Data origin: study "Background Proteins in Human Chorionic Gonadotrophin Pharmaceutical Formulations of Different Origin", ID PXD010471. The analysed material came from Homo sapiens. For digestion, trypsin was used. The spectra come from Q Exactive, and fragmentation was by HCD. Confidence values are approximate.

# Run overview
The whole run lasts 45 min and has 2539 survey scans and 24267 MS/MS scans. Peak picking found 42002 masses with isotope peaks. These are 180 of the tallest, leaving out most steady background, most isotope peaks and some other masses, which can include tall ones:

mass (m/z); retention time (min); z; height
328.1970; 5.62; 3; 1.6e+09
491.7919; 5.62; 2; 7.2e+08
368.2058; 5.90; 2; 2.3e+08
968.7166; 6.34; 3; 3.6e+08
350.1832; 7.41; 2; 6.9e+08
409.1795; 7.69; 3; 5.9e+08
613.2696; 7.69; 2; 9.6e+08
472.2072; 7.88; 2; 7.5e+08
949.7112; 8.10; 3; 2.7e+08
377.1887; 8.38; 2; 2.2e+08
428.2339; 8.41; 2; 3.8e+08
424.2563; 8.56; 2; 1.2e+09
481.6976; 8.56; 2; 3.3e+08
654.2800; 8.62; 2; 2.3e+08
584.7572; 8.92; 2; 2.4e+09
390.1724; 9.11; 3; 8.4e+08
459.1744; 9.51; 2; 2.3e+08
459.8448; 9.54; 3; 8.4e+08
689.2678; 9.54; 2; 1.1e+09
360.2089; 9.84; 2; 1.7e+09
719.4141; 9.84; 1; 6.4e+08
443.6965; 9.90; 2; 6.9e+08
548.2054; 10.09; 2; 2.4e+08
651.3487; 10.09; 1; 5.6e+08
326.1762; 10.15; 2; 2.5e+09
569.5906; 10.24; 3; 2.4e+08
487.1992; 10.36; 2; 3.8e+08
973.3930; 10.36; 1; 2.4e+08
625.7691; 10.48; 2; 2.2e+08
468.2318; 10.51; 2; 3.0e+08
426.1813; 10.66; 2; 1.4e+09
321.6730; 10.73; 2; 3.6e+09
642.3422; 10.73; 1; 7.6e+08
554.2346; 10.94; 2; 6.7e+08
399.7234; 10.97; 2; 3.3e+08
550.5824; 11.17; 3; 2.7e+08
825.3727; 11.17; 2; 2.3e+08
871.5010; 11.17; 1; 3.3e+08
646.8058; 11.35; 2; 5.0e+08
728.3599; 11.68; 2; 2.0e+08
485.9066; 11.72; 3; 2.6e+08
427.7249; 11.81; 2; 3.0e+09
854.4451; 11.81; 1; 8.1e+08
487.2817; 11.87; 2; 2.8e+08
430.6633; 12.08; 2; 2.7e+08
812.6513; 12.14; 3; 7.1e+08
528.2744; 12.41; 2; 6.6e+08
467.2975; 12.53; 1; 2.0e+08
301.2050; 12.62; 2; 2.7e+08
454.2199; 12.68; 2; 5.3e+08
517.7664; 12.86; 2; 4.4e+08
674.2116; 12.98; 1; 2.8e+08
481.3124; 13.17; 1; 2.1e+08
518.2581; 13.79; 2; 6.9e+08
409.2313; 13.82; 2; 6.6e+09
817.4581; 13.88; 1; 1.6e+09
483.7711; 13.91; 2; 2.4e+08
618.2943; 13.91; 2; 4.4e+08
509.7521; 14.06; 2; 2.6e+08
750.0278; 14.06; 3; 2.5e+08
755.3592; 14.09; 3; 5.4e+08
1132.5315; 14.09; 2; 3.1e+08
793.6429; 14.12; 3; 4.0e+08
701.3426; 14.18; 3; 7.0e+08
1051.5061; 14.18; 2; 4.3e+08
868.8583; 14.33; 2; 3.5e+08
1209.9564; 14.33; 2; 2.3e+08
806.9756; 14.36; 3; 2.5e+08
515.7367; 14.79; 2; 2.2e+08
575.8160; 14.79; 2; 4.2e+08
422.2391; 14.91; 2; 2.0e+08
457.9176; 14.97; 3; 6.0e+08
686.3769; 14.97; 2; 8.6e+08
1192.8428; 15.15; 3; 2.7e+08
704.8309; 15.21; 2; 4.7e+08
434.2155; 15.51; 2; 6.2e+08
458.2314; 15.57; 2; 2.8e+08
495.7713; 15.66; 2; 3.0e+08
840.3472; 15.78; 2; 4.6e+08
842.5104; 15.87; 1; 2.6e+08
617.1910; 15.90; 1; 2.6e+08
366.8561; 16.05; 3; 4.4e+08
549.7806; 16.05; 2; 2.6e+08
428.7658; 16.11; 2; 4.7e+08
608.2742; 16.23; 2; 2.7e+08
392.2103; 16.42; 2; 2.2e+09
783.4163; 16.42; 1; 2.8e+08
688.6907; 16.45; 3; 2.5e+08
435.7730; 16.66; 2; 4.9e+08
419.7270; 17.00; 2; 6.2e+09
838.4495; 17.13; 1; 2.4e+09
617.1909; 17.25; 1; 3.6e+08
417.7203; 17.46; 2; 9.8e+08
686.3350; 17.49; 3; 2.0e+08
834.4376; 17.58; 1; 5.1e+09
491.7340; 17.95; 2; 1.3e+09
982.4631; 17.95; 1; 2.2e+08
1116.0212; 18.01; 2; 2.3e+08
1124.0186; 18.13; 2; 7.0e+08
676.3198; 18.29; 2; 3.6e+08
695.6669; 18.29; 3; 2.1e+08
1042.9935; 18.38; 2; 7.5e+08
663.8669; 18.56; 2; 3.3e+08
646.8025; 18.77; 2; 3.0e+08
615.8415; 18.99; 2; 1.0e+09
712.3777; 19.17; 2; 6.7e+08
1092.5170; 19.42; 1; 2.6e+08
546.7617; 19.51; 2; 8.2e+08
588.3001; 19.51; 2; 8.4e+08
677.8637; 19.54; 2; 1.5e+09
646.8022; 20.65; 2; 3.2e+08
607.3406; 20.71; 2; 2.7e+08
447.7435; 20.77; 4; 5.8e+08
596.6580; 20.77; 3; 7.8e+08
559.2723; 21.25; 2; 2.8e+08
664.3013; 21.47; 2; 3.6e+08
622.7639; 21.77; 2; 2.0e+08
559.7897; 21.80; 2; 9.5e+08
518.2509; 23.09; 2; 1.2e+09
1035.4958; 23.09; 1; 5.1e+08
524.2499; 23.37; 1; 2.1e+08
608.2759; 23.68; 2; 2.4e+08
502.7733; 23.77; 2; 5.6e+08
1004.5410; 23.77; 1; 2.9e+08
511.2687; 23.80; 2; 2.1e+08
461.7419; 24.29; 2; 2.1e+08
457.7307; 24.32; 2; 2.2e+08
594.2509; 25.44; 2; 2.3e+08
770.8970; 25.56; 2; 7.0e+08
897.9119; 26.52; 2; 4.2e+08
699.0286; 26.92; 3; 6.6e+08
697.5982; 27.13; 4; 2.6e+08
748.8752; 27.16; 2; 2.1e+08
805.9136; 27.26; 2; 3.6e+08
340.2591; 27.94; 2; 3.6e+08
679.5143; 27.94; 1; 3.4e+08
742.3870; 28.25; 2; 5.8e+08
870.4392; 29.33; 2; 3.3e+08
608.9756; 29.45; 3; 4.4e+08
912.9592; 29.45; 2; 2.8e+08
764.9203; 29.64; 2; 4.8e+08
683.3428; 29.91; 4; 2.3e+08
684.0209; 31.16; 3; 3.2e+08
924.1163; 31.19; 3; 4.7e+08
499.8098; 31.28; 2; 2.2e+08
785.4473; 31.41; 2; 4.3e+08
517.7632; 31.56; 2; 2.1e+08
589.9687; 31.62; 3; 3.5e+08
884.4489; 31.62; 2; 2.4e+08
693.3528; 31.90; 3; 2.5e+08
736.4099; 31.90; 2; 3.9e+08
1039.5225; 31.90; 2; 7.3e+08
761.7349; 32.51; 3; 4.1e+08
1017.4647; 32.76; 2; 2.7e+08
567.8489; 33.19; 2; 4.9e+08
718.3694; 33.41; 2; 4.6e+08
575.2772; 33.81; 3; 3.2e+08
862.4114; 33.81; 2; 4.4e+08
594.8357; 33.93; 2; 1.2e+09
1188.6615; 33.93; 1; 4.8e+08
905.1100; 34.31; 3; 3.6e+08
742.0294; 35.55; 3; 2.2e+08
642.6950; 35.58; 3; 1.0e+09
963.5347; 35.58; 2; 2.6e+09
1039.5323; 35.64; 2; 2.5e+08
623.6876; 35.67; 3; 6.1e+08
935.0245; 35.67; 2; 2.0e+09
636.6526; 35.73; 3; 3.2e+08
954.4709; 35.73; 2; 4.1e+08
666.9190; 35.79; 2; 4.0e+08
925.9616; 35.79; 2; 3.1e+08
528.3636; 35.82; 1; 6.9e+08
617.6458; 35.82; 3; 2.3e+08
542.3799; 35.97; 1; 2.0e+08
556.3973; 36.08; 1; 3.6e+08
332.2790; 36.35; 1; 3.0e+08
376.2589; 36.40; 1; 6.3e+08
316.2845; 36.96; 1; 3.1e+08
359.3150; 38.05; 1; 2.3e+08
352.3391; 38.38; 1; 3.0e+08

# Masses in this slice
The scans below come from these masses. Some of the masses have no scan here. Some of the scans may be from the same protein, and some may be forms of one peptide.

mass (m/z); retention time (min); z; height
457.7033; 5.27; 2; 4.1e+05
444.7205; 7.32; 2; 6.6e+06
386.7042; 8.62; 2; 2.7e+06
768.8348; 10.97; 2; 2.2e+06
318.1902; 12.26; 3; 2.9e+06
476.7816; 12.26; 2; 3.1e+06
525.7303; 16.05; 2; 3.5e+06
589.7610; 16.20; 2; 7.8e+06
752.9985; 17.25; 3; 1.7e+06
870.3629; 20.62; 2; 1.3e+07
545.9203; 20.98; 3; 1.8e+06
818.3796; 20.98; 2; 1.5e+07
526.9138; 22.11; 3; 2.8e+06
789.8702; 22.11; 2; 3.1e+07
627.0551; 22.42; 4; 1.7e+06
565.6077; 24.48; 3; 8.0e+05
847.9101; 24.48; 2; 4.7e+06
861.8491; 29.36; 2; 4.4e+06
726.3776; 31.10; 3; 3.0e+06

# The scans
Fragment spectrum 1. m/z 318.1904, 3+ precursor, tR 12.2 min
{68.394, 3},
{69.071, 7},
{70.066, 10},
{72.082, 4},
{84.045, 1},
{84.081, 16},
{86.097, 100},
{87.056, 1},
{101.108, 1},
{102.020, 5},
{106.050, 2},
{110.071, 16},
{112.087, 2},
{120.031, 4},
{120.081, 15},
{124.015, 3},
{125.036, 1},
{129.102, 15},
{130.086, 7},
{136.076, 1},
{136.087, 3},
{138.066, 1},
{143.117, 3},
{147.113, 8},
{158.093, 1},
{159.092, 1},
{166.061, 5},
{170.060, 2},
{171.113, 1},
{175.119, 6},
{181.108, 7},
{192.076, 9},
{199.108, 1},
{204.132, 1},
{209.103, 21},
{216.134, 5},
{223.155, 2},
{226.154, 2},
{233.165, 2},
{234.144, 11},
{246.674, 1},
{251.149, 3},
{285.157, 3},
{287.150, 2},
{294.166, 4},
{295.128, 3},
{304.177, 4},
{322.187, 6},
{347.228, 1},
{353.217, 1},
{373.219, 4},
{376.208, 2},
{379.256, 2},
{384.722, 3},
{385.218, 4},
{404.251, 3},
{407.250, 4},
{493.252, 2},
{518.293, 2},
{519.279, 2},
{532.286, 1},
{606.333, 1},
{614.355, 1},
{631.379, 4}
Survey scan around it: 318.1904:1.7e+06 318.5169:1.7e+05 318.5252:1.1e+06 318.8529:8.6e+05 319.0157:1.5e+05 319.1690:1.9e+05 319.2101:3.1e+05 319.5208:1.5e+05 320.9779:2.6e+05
Fragment matches:
- 86.097: imm(L/I)
- 209.103: int. AH
- 110.071: imm(H)
- 84.081: imm(K-NH3)
- 129.102: y1-H2O
- 234.144: y2
- 147.113: y1
- 130.086: y1-NH3
- 181.108: int. AH-CO
- 322.187: b3
- 216.134: y2-H2O
- 631.379: y6
- 304.177: b3-H2O
- 251.149: int. HL
- 404.251: y4
- 384.722: y7²⁺
- 285.157: int. LNG
- 143.117: int. GL-CO
- 223.155: int. HL-CO
- 518.293: y5
- 376.208: y7-NH3²⁺
- 606.333: b6
- 171.113: int. GL
- 101.108: imm(K)
- 87.056: imm(N)
- 347.228: y3
- 614.355: y6-NH3
- 532.286: b5-NH3
Suggested sequence: IAHLNGLSK, firm
From: Tumor necrosis factor receptor superfamily member 14 (TNFRSF14, Q92956)

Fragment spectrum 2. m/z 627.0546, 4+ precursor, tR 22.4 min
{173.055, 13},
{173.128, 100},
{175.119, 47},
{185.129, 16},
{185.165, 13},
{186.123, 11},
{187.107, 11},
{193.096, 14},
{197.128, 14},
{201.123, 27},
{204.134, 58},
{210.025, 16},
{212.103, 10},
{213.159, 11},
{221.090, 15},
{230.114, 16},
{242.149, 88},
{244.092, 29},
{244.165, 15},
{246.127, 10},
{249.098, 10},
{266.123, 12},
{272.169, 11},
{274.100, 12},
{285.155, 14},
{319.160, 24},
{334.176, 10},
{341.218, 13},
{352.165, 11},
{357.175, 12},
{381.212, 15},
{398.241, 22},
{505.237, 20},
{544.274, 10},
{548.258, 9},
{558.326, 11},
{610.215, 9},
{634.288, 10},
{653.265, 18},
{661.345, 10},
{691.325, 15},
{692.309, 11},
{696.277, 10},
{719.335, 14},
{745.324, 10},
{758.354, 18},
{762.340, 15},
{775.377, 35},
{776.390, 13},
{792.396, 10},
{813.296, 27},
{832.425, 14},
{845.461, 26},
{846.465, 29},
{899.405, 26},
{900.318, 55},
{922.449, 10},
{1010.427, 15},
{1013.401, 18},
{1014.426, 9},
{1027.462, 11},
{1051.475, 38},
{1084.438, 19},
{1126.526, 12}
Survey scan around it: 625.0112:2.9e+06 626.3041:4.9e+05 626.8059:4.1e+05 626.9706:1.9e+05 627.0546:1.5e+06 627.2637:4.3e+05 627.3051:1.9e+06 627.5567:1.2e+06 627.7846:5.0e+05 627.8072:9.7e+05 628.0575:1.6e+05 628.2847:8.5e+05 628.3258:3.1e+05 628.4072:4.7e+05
Fragment matches:
- 242.149: int. GAL
- 204.134: y2
- 775.377: b7
- 244.092: int. DGA
- 899.405: y7
- 319.160: y3
- 505.237: y4
- 758.354: b7-NH3
- 1010.427: y8-NH3
- 762.340: y6
- 341.218: int. LVQ
- 1126.526: y9
- 357.175: int. DGAL
- 187.107: y2-NH3
- 558.326: b5
- 1027.462: y8
- 186.123: y2-H2O
- 634.288: y5
- 661.345: b6
- 922.449: b8
- 745.324: y6-NH3
Suggested sequence: KTQTVCNFTDGALVQHQEWDGK, firm
From: Fatty acid-binding protein 5 (FABP5, Q01469)

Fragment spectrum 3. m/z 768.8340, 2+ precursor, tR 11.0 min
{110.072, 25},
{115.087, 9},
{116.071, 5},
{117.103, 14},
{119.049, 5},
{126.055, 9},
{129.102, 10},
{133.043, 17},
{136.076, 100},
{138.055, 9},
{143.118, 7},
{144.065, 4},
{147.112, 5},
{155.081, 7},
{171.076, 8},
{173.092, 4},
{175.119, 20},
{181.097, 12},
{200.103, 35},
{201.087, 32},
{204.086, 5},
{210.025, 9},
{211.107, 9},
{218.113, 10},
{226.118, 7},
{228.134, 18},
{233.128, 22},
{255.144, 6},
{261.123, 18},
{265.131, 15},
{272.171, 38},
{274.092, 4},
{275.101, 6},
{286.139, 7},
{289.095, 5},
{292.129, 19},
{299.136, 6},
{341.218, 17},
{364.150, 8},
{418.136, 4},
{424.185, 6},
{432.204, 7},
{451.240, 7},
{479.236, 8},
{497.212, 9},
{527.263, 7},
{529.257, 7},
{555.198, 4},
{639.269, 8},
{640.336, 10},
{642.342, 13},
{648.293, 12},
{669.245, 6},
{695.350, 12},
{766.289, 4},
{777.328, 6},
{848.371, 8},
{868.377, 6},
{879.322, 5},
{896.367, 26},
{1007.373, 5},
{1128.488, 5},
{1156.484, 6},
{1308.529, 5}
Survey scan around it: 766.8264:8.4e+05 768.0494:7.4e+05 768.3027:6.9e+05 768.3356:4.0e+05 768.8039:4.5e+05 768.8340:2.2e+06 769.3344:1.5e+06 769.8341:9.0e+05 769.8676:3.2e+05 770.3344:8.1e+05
Fragment matches:
- 136.076: imm(Y)
- 200.103: y2-H2O
- 201.087: y2-NH3
- 896.367: b7
- 110.072: imm(H)
- 228.134: b2
- 133.043: imm(C(cam))
- 218.113: y2
- 211.107: b2-NH3
- 497.212: b8²⁺
- 639.269: b5
- 479.236: b4
- 364.150: y3-NH3
- 451.240: a4
- 1156.484: b9
- 868.377: a7
- 424.185: int. PYY
- 1128.488: a9
- 418.136: int. C[+57.0215]QE
- 555.198: int. HC[+57.0215]QE
Suggested sequence: VQNHC[+57.0215]QEPYYQA, firm
From: Complement C1r subcomponent-like protein (C1RL, Q9NZP8)

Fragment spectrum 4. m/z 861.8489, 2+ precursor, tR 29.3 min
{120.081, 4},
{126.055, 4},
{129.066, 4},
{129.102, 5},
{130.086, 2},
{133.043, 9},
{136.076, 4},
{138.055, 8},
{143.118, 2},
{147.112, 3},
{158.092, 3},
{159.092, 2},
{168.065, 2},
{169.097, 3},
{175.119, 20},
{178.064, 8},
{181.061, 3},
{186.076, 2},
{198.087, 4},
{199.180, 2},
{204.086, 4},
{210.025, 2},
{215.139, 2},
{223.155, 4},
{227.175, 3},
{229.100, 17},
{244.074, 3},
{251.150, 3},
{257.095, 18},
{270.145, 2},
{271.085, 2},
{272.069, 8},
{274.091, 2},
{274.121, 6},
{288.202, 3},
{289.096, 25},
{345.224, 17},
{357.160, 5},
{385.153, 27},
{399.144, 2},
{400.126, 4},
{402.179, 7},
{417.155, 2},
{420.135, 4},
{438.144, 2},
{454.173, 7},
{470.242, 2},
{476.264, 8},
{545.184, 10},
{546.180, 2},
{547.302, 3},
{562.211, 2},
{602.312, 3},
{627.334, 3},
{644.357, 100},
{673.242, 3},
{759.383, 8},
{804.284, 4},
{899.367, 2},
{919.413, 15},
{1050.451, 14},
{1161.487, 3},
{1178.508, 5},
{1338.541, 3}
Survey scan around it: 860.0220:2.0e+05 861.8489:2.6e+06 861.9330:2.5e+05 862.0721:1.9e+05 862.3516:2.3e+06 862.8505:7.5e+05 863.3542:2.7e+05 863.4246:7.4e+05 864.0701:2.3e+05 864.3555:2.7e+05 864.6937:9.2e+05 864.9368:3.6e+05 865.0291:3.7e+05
Fragment matches:
- 644.357: y6
- 385.153: b3
- 289.096: int. QC[+57.0215]
- 175.119: y1
- 257.095: b2
- 229.100: a2
- 345.224: y3
- 919.413: y8
- 1050.451: y9
- 545.184: b4
- 133.043: imm(C(cam))
- 476.264: y4
- 759.383: y7
- 402.179: int. LQC[+57.0215]
- 357.160: a3
- 1178.508: y10
- 804.284: b6
- 420.135: int. C[+57.0215]QM
- 169.097: int. PA
- 1161.487: y10-NH3
- 1338.541: y11
- 158.092: y1-NH3
- 288.202: y2
- 673.242: b5
- 547.302: y5
- 417.155: int. QC[+57.0215]Q
- 470.242: int. PAMGL
Suggested sequence: C[+39.9949]LQC[+57.0215]QMC[+57.0215]DPAMGLR, fair
From: Tumor necrosis factor receptor superfamily member 14 (TNFRSF14, Q92956), if the peptide is right

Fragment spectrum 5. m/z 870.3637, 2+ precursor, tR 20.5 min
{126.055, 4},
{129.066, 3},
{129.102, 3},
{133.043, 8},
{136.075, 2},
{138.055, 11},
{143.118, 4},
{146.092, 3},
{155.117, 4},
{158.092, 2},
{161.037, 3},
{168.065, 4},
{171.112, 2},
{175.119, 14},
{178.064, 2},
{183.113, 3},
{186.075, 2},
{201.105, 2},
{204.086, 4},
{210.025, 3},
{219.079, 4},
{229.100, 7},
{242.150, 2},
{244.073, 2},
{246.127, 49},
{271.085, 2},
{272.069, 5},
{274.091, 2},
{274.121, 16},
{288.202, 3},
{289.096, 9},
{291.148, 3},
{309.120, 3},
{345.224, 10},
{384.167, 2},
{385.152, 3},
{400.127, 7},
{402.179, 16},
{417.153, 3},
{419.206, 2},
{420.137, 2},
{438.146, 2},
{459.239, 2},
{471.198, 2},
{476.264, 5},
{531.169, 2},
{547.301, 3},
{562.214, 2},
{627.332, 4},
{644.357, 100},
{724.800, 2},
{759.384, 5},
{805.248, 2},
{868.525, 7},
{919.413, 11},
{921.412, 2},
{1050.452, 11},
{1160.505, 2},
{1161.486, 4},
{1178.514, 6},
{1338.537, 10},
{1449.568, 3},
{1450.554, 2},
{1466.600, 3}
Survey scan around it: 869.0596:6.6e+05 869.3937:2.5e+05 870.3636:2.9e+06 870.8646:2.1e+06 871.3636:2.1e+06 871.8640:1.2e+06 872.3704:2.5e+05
Fragment matches:
- 644.357: y6
- 246.127: a2
- 402.179: b3
- 274.121: b2
- 175.119: y1
- 1050.452: y9
- 919.413: y8
- 345.224: y3
- 1338.537: y11
- 289.096: int. QC[+57.0215]
- 133.043: a1
- 1178.514: y10
- 476.264: y4
- 759.384: y7
- 627.332: y6-NH3
- 1161.486: y10-NH3
- 143.118: int. GL-CO
- 288.202: y2
- 385.152: b3-NH3
- 1449.568: y12-NH3
- 1466.600: y12
- 547.301: y5
- 417.153: int. QC[+57.0215]Q
- 171.112: int. GL
- 724.800: y12-H2O²⁺
- 562.214: b4
- 242.150: int. LQ
- 384.167: b3-H2O
- 1160.505: y10-H2O
- 158.092: y1-NH3
- 420.137: int. C[+57.0215]QM
- 459.239: y4-NH3
Suggested sequence: C[+57.0215]LQC[+57.0215]QMC[+57.0215]DPAMGLR, firm
From: Tumor necrosis factor receptor superfamily member 14 (TNFRSF14, Q92956)

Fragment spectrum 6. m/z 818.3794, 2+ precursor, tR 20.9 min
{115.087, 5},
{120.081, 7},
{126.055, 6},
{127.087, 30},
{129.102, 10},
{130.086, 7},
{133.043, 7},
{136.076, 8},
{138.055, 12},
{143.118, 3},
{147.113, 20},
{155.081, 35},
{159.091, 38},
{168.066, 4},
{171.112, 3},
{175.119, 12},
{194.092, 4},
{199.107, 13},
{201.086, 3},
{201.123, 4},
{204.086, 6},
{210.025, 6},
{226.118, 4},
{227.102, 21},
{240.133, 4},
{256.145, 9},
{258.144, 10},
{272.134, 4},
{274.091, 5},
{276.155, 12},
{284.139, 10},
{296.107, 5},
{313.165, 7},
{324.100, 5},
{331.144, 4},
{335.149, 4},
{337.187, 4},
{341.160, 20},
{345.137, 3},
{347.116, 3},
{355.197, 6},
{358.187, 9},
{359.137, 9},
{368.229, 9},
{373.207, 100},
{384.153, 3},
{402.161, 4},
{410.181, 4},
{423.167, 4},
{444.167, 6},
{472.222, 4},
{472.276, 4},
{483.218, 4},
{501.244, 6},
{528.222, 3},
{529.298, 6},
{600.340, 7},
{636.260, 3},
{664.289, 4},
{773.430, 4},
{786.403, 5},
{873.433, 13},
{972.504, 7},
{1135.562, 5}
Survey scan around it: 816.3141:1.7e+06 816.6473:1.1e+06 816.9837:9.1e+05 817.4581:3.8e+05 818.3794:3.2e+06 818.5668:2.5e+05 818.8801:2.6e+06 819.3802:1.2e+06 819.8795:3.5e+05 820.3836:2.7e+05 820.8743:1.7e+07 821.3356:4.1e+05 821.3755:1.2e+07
Fragment matches:
- 373.207: y3
- 159.091: imm(W)
- 155.081: b2
- 127.087: a2
- 227.102: int. PE
- 147.113: y1
- 341.160: b3
- 199.107: int. PE-CO
- 873.433: y9
- 276.155: y2
- 258.144: y2-H2O
- 284.139: int. PW
- 129.102: y1-H2O
- 256.145: int. PW-CO
- 136.076: imm(Y)
- 130.086: y1-NH3
- 133.043: imm(C(cam))
- 600.340: y6
- 972.504: y10
- 313.165: a3
- 355.197: y3-H2O
- 529.298: y5
- 444.167: int. PWC[+57.0215]
- 1135.562: y11
- 324.100: int. C[+57.0215]Y
- 786.403: y8
- 296.107: int. C[+57.0215]Y-CO
- 423.167: int. C[+57.0215]YV
- 472.276: y4
- 201.086: int. EA
- 347.116: int. WC[+57.0215]
- 345.137: int. SGEA
Suggested sequence: GPWC[+57.0215]YVSGEAGVPEK, firm
From: Phosphoinositide-3-kinase-interacting protein 1 (PIK3IP1, Q96FE7)

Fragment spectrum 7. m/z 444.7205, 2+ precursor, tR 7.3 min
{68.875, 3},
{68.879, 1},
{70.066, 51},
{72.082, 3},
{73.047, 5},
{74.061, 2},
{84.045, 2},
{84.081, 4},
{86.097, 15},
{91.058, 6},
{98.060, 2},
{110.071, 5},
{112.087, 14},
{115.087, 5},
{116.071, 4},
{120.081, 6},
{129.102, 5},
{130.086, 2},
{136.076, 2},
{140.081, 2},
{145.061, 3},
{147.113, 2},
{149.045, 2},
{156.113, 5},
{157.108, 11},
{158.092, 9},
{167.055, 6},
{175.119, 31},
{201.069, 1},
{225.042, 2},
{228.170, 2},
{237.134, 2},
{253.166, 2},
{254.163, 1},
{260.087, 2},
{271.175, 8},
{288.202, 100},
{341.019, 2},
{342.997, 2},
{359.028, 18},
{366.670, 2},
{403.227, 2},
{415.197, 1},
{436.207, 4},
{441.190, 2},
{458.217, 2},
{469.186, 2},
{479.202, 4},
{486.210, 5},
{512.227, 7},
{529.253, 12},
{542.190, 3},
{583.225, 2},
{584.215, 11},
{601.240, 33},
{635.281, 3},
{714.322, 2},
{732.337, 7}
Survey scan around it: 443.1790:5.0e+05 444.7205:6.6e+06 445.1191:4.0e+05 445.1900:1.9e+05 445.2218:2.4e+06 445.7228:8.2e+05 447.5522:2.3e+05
Fragment matches:
- 288.202: y2
- 70.066: imm(P)
- 601.240: b5
- 175.119: y1
- 86.097: imm(L/I)
- 112.087: imm(R-NH3)
- 157.108: y1-H2O
- 584.215: b5-NH3
- 158.092: y1-NH3
- 271.175: y2-NH3
- 732.337: y6
- 486.210: b4
- 436.207: prec-NH3²⁺
- 635.281: y5
- 366.670: y6²⁺
- 469.186: b4-NH3
- 458.217: a4
- 237.134: b2-NH3
- 84.045: imm(E-H2O)
- 403.227: y3
- 714.322: b6
- 583.225: b5-H2O
- 254.163: b2
- 201.069: int. PC
Suggested sequence: RPCEDLR, good
From: Phosphoinositide-3-kinase-interacting protein 1 (PIK3IP1, Q96FE7)

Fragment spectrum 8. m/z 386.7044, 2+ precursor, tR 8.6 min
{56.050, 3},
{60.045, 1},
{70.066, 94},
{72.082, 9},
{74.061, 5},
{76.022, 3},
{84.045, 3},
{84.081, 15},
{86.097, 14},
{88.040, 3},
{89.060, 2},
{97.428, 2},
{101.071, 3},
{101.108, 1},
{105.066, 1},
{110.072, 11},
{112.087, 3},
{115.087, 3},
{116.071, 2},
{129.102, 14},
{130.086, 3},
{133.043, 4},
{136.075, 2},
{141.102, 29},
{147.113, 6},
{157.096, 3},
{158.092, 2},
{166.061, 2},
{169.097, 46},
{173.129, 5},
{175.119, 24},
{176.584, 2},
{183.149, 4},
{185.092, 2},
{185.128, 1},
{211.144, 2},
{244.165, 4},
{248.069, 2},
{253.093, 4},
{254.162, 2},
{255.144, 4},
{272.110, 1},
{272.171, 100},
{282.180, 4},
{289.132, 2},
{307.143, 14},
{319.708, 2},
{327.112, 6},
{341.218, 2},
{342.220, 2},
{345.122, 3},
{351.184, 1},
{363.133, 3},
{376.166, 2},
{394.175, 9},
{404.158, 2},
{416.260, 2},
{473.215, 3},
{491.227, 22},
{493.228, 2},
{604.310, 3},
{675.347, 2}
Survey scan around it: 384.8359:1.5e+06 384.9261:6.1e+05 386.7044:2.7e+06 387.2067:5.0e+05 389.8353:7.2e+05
Fragment matches:
- 70.066: imm(P)
- 169.097: b2
- 141.102: a2
- 491.227: y4
- 84.081: imm(K-NH3)
- 129.102: y1-H2O
- 86.097: imm(L/I)
- 307.143: y2
- 394.175: y3
- 327.112: int. PSC[+57.0215]-H2O
- 147.113: y1
- 133.043: imm(C(cam))
- 183.149: int. LP-CO
- 282.180: b3
- 473.215: y4-H2O
- 345.122: int. PSC[+57.0215]
- 157.096: int. PS-CO
- 130.086: y1-NH3
- 604.310: y5
- 185.092: int. PS
- 248.069: int. SC[+57.0215]
- 289.132: y2-H2O
- 211.144: int. LP
- 376.166: y3-H2O
- 675.347: y6
- 185.128: int. AL
- 101.108: imm(K)
- 60.045: imm(S)
Suggested sequence: PALPSC[+57.0215]K, firm
From: Tumor necrosis factor receptor superfamily member 14 (TNFRSF14, Q92956)

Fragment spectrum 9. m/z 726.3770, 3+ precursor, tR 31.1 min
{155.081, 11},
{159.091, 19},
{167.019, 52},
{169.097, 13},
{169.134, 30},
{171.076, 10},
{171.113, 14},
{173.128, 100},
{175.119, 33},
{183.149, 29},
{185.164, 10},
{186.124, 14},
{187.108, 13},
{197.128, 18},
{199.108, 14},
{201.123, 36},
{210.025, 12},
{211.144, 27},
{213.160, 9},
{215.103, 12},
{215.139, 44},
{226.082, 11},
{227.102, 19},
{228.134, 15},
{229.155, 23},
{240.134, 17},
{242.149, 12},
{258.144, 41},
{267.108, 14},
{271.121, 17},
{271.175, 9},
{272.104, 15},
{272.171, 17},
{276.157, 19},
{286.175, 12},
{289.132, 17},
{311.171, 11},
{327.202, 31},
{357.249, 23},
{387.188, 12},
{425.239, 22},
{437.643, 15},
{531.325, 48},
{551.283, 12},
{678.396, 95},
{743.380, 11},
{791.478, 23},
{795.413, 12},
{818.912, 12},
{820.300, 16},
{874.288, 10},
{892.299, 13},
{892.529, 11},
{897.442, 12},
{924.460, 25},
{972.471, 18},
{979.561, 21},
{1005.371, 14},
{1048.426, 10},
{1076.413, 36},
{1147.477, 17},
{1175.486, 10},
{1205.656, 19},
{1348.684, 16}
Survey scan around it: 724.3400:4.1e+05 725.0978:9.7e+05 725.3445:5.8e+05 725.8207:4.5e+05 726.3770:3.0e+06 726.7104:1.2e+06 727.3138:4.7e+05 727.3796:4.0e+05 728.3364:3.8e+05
Fragment matches:
- 173.128: a2
- 678.396: y6
- 531.325: y5
- 201.123: b2
- 175.119: y1
- 791.478: y7
- 979.561: y9
- 1205.656: y11
- 972.471: b9
- 892.529: y8
- 271.175: y2-NH3
Suggested sequence: SIENGKVEDPESTLFGSVIR, good
From: Complement C1s subcomponent (C1S, P09871)

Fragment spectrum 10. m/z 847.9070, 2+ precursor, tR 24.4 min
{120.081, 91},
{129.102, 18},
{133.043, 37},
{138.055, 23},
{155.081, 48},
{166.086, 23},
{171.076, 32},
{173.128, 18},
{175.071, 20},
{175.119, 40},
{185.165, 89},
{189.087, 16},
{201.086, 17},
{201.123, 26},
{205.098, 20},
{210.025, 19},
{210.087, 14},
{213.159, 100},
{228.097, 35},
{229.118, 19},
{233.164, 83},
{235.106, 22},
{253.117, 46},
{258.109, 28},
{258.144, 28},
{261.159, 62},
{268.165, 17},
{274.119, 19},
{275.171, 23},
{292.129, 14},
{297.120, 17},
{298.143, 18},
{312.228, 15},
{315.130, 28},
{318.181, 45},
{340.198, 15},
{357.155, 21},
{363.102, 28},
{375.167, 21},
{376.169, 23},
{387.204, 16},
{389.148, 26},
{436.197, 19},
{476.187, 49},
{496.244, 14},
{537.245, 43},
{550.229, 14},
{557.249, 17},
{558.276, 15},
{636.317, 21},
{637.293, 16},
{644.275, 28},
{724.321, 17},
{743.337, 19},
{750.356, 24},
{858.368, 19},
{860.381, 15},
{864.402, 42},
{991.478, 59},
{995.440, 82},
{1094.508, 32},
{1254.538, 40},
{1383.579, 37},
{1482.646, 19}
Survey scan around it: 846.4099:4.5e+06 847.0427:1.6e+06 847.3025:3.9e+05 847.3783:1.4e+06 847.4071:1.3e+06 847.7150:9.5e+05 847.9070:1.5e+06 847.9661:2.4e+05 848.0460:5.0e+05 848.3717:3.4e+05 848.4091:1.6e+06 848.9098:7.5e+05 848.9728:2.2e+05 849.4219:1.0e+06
Fragment matches:
- 213.159: b2
- 185.165: a2
- 995.440: y8
- 537.245: y4
- 864.402: y7
- 175.119: y1
- 1254.538: y10
- 1383.579: y11
- 133.043: imm(C(cam))
- 1094.508: y9
- 389.148: int. VEC[+57.0215]
- 750.356: y6
- 636.317: y5
- 1482.646: y12
- 436.197: y3
- 312.228: b3
Suggested sequence: LVVEC[+57.0215]VMNNVTC[+57.0215]TR, firm
From: Fatty acid-binding protein 5 (FABP5, Q01469)

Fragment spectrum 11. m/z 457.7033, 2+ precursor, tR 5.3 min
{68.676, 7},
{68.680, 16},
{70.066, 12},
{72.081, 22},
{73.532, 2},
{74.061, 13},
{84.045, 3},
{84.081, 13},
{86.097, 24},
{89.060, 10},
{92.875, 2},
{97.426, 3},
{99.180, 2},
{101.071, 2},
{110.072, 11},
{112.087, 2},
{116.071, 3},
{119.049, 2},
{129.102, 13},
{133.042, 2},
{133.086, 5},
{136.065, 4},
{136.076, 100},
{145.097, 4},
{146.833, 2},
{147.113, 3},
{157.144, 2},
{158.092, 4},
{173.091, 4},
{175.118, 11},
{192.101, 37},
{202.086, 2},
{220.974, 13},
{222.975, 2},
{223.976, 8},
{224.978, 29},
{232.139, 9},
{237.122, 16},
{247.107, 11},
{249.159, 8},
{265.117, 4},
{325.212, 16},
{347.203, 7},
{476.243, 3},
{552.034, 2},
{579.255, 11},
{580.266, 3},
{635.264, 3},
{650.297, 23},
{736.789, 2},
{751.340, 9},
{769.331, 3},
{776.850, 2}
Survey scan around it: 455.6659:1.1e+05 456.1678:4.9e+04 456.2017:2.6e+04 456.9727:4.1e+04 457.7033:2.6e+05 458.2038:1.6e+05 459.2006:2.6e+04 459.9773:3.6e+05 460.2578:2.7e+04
Fragment matches:
- 136.076: imm(Y)
- 650.297: y6
- 237.122: a2
- 74.061: imm(T)
- 247.107: b2-H2O
- 175.118: y1
- 579.255: y5
- 751.340: y7
- 347.203: y3
- 158.092: y1-NH3
- 265.117: b2
- 84.045: imm(E-H2O)
- 476.243: y4
- 112.087: imm(R-NH3)
Suggested sequence: YTACETAR, firm
From: Prothrombin (F2, P00734)

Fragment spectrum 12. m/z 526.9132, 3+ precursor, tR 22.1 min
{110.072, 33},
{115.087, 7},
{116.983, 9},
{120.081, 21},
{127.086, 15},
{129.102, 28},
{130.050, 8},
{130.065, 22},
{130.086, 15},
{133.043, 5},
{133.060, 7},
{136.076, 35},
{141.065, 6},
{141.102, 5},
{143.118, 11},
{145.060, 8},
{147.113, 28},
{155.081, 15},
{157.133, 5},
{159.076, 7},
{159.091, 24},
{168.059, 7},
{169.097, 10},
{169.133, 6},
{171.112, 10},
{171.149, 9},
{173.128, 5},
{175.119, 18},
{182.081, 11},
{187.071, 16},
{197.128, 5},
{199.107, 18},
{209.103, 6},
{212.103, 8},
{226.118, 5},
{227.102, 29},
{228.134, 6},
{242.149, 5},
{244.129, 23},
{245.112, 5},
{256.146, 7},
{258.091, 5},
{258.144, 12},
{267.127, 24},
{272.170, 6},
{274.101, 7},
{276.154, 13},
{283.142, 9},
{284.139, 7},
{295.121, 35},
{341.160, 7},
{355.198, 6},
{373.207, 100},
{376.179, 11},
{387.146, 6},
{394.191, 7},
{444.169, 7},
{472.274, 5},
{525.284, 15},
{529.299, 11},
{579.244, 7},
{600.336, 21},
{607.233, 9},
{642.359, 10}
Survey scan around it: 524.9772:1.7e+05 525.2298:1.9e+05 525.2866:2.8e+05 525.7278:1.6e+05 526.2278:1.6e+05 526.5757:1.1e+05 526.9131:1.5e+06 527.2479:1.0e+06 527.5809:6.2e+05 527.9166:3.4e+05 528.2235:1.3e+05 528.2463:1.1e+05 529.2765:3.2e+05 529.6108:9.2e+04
Against scan 6, this peptide measures about 57.03 Da lighter. Recurring here: scan 6's b2, b3, y1, y2, y3, y4, y5 and y6.
Fragment matches:
- 373.207: y3
- 136.076: imm(Y)
- 129.102: y1-H2O
- 147.113: y1
- 159.091: imm(W)
- 244.129: int. VSG
- 600.336: y6
- 155.081: b2
- 127.086: a2
- 130.086: y1-NH3
- 276.154: y2
- 258.144: y2-H2O
- 529.299: y5
- 607.233: b5
- 444.169: b4
- 341.160: b3
- 256.146: y5-H2O²⁺
- 274.101: int. SGE
- 355.198: y3-H2O
- 387.146: int. PWC
- 228.134: int. AGV
- 472.274: y4
- 226.118: int. VSG-H2O
Suggested sequence: GPWCYVSGEAGVPEK, firm
From: Phosphoinositide-3-kinase-interacting protein 1 (PIK3IP1, Q96FE7)

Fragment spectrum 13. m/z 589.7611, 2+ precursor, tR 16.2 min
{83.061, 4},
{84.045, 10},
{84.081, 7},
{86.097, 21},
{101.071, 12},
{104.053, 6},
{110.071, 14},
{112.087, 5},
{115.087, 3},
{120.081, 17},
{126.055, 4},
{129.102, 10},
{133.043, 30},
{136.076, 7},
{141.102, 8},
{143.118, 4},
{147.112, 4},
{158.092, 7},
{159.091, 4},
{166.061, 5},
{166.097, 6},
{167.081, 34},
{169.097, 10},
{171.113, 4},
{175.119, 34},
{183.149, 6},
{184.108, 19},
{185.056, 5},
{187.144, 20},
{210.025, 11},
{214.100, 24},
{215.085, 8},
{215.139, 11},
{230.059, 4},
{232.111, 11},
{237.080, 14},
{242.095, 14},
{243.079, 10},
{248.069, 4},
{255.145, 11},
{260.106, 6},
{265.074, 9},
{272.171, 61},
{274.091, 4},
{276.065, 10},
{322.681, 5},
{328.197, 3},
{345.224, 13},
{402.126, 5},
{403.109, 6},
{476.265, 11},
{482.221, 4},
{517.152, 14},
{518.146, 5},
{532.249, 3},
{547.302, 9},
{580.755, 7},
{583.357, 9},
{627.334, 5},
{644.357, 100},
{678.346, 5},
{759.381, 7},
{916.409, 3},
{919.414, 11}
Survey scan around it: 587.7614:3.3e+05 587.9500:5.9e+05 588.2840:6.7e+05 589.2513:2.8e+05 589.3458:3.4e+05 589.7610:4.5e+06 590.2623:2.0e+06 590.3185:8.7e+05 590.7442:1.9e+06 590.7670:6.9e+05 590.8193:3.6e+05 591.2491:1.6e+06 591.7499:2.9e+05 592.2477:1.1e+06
Against scan 5, this peptide measures about 561.21 Da lighter. Recurring here: that scan's y1, y3, y4, y5, y6, y7 and y8.
Fragment matches:
- 644.357: y6
- 175.119: y1
- 133.043: imm(C(cam))
- 86.097: imm(L/I)
- 242.095: b2-H2O
- 517.152: b4-H2O
- 345.224: y3
- 101.071: a1
- 919.414: y8
- 232.111: a2
- 476.265: y4
- 84.045: imm(Q-NH3)
- 276.065: int. C[+57.0215]D
- 243.079: b2-NH3
- 169.097: int. PA
- 547.302: y5
- 141.102: int. PA-CO
- 759.381: y7
- 580.755: prec-H2O²⁺
- 158.092: y1-NH3
- 403.109: b3-NH3
- 104.053: imm(M)
- 260.106: b2
- 322.681: y6²⁺
- 627.334: y6-NH3
- 402.126: b3-H2O
- 112.087: imm(R-NH3)
- 143.118: int. GL-CO
- 171.113: int. GL
- 248.069: int. C[+57.0215]D-CO
- 328.197: y3-NH3
Suggested sequence: QMC[+57.0215]DPAMGLR, firm
From: Tumor necrosis factor receptor superfamily member 14 (TNFRSF14, Q92956)

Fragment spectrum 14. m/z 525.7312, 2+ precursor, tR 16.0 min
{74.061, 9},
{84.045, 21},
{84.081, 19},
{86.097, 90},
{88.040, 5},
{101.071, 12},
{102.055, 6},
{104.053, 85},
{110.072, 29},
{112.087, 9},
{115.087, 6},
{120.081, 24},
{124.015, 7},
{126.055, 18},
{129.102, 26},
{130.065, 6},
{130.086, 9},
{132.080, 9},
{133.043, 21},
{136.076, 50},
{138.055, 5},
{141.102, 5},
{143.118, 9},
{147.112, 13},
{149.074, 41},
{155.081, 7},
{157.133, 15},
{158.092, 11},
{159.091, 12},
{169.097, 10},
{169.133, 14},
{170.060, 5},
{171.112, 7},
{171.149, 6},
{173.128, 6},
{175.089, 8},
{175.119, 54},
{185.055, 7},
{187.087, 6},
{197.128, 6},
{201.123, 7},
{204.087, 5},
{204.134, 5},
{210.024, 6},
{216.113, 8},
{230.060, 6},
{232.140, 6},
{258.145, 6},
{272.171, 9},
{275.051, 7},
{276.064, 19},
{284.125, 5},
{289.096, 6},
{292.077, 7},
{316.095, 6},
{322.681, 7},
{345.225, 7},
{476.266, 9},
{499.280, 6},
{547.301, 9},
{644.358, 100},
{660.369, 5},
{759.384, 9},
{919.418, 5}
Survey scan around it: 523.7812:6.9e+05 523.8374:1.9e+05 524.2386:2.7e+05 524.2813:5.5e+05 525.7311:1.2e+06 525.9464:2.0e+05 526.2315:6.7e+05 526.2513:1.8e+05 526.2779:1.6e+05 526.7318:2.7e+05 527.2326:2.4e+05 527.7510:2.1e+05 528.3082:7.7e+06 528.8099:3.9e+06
Compared with scan 13, the neutral mass is about 128.06 Da lighter. Shared peaks include that scan's y1, y3, y4, y5, y6, y6²⁺, y7 and y8.
Fragment matches:
- 644.358: y6
- 86.097: imm(L/I)
- 104.053: imm(M)
- 175.119: y1
- 133.043: imm(C(cam))
- 276.064: int. C[+57.0215]D
- 158.092: y1-NH3
- 169.097: int. PA
- 476.266: y4
- 547.301: y5
- 112.087: imm(R-NH3)
- 143.118: int. GL-CO
- 759.384: y7
- 345.225: y3
- 171.112: int. GL
- 322.681: y6²⁺
- 292.077: b2
- 141.102: int. PA-CO
- 919.418: y8
- 88.040: imm(D)
- 284.125: int. DPA
Suggested sequence: MC[+57.0215]DPAMGLR, firm
From: Tumor necrosis factor receptor superfamily member 14 (TNFRSF14, Q92956)

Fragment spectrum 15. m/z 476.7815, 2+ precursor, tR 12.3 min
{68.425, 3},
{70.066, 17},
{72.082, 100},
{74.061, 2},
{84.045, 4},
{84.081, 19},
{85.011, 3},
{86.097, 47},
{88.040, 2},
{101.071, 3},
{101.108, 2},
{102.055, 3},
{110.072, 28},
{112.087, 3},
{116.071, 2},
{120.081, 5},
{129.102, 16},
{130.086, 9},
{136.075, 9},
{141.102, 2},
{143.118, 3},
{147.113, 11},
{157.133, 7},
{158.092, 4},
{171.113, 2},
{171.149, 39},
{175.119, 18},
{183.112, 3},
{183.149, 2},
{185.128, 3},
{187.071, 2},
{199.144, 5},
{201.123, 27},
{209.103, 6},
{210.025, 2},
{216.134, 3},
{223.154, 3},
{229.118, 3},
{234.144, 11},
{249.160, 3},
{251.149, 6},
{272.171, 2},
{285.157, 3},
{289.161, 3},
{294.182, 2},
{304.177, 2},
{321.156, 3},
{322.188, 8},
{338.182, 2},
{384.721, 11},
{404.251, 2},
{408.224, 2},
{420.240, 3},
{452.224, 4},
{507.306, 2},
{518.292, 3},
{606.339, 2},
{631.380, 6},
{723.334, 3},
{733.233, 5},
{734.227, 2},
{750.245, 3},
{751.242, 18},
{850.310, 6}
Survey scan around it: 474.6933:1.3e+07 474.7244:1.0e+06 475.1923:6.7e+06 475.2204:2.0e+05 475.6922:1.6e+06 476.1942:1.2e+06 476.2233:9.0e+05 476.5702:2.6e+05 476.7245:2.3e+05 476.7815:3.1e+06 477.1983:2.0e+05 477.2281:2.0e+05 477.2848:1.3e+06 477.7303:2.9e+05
The same neutral mass as scan 1, at another charge and at about the same time. Recurring here: that scan's b3, b6, y1, y2, y4, y5, y6 and y7²⁺.
Fragment matches:
- 86.097: imm(L/I)
- 110.072: imm(H)
- 84.081: imm(K-NH3)
- 129.102: y1-H2O
- 147.113: y1
- 384.721: y7²⁺
- 234.144: y2
- 130.086: y1-NH3
- 322.188: b3
- 157.133: a2
- 631.380: y6
- 518.292: y5
- 420.240: y8²⁺
- 216.134: y2-H2O
- 185.128: b2
- 285.157: int. LNG
- 606.339: b6
- 101.108: imm(K)
- 404.251: y4
- 304.177: b3-H2O
Suggested sequence: IAHLNGLSK, firm
From: Tumor necrosis factor receptor superfamily member 14 (TNFRSF14, Q92956)

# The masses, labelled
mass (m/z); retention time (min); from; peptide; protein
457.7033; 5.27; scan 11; YTACETAR; F2
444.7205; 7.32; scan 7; RPCEDLR; PIK3IP1
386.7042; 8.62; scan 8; PALPSC[+57.0215]K; TNFRSF14
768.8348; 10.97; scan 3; VQNHC[+57.0215]QEPYYQA; C1RL
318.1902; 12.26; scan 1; IAHLNGLSK; TNFRSF14
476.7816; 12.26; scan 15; IAHLNGLSK; TNFRSF14
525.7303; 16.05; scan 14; MC[+57.0215]DPAMGLR; TNFRSF14
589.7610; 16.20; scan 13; QMC[+57.0215]DPAMGLR; TNFRSF14
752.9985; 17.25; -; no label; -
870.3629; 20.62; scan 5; C[+57.0215]LQC[+57.0215]QMC[+57.0215]DPAMGLR; TNFRSF14
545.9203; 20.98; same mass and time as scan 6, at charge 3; GPWC[+57.0215]YVSGEAGVPEK; PIK3IP1
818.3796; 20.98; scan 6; GPWC[+57.0215]YVSGEAGVPEK; PIK3IP1
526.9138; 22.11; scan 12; GPWCYVSGEAGVPEK; PIK3IP1
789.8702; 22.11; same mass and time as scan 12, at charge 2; GPWCYVSGEAGVPEK; PIK3IP1
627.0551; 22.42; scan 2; KTQTVCNFTDGALVQHQEWDGK; FABP5
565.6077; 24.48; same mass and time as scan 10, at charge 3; LVVEC[+57.0215]VMNNVTC[+57.0215]TR; FABP5
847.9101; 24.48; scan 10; LVVEC[+57.0215]VMNNVTC[+57.0215]TR; FABP5
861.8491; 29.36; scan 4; C[+39.9949]LQC[+57.0215]QMC[+57.0215]DPAMGLR (uncertain); TNFRSF14, if the peptide is right
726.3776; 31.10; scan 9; SIENGKVEDPESTLFGSVIR; C1S

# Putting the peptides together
- Scans 1, 5, 8, 13, 14 and 15: 5 peptides of Tumor necrosis factor receptor superfamily member 14 (TNFRSF14, Q92956). These scans cover residues 37-43 and 84-106 of its 283 residues. Scan 4 may belong here too.
- Scans 2 and 10: 2 peptides of Fatty acid-binding protein 5 (FABP5, Q01469). These scans cover residues 82-103 and 116-129 of its 135 residues.
- Scans 6, 7 and 12: 2 peptides of Phosphoinositide-3-kinase-interacting protein 1 (PIK3IP1, Q96FE7). These scans cover residues 79-100 of its 263 residues.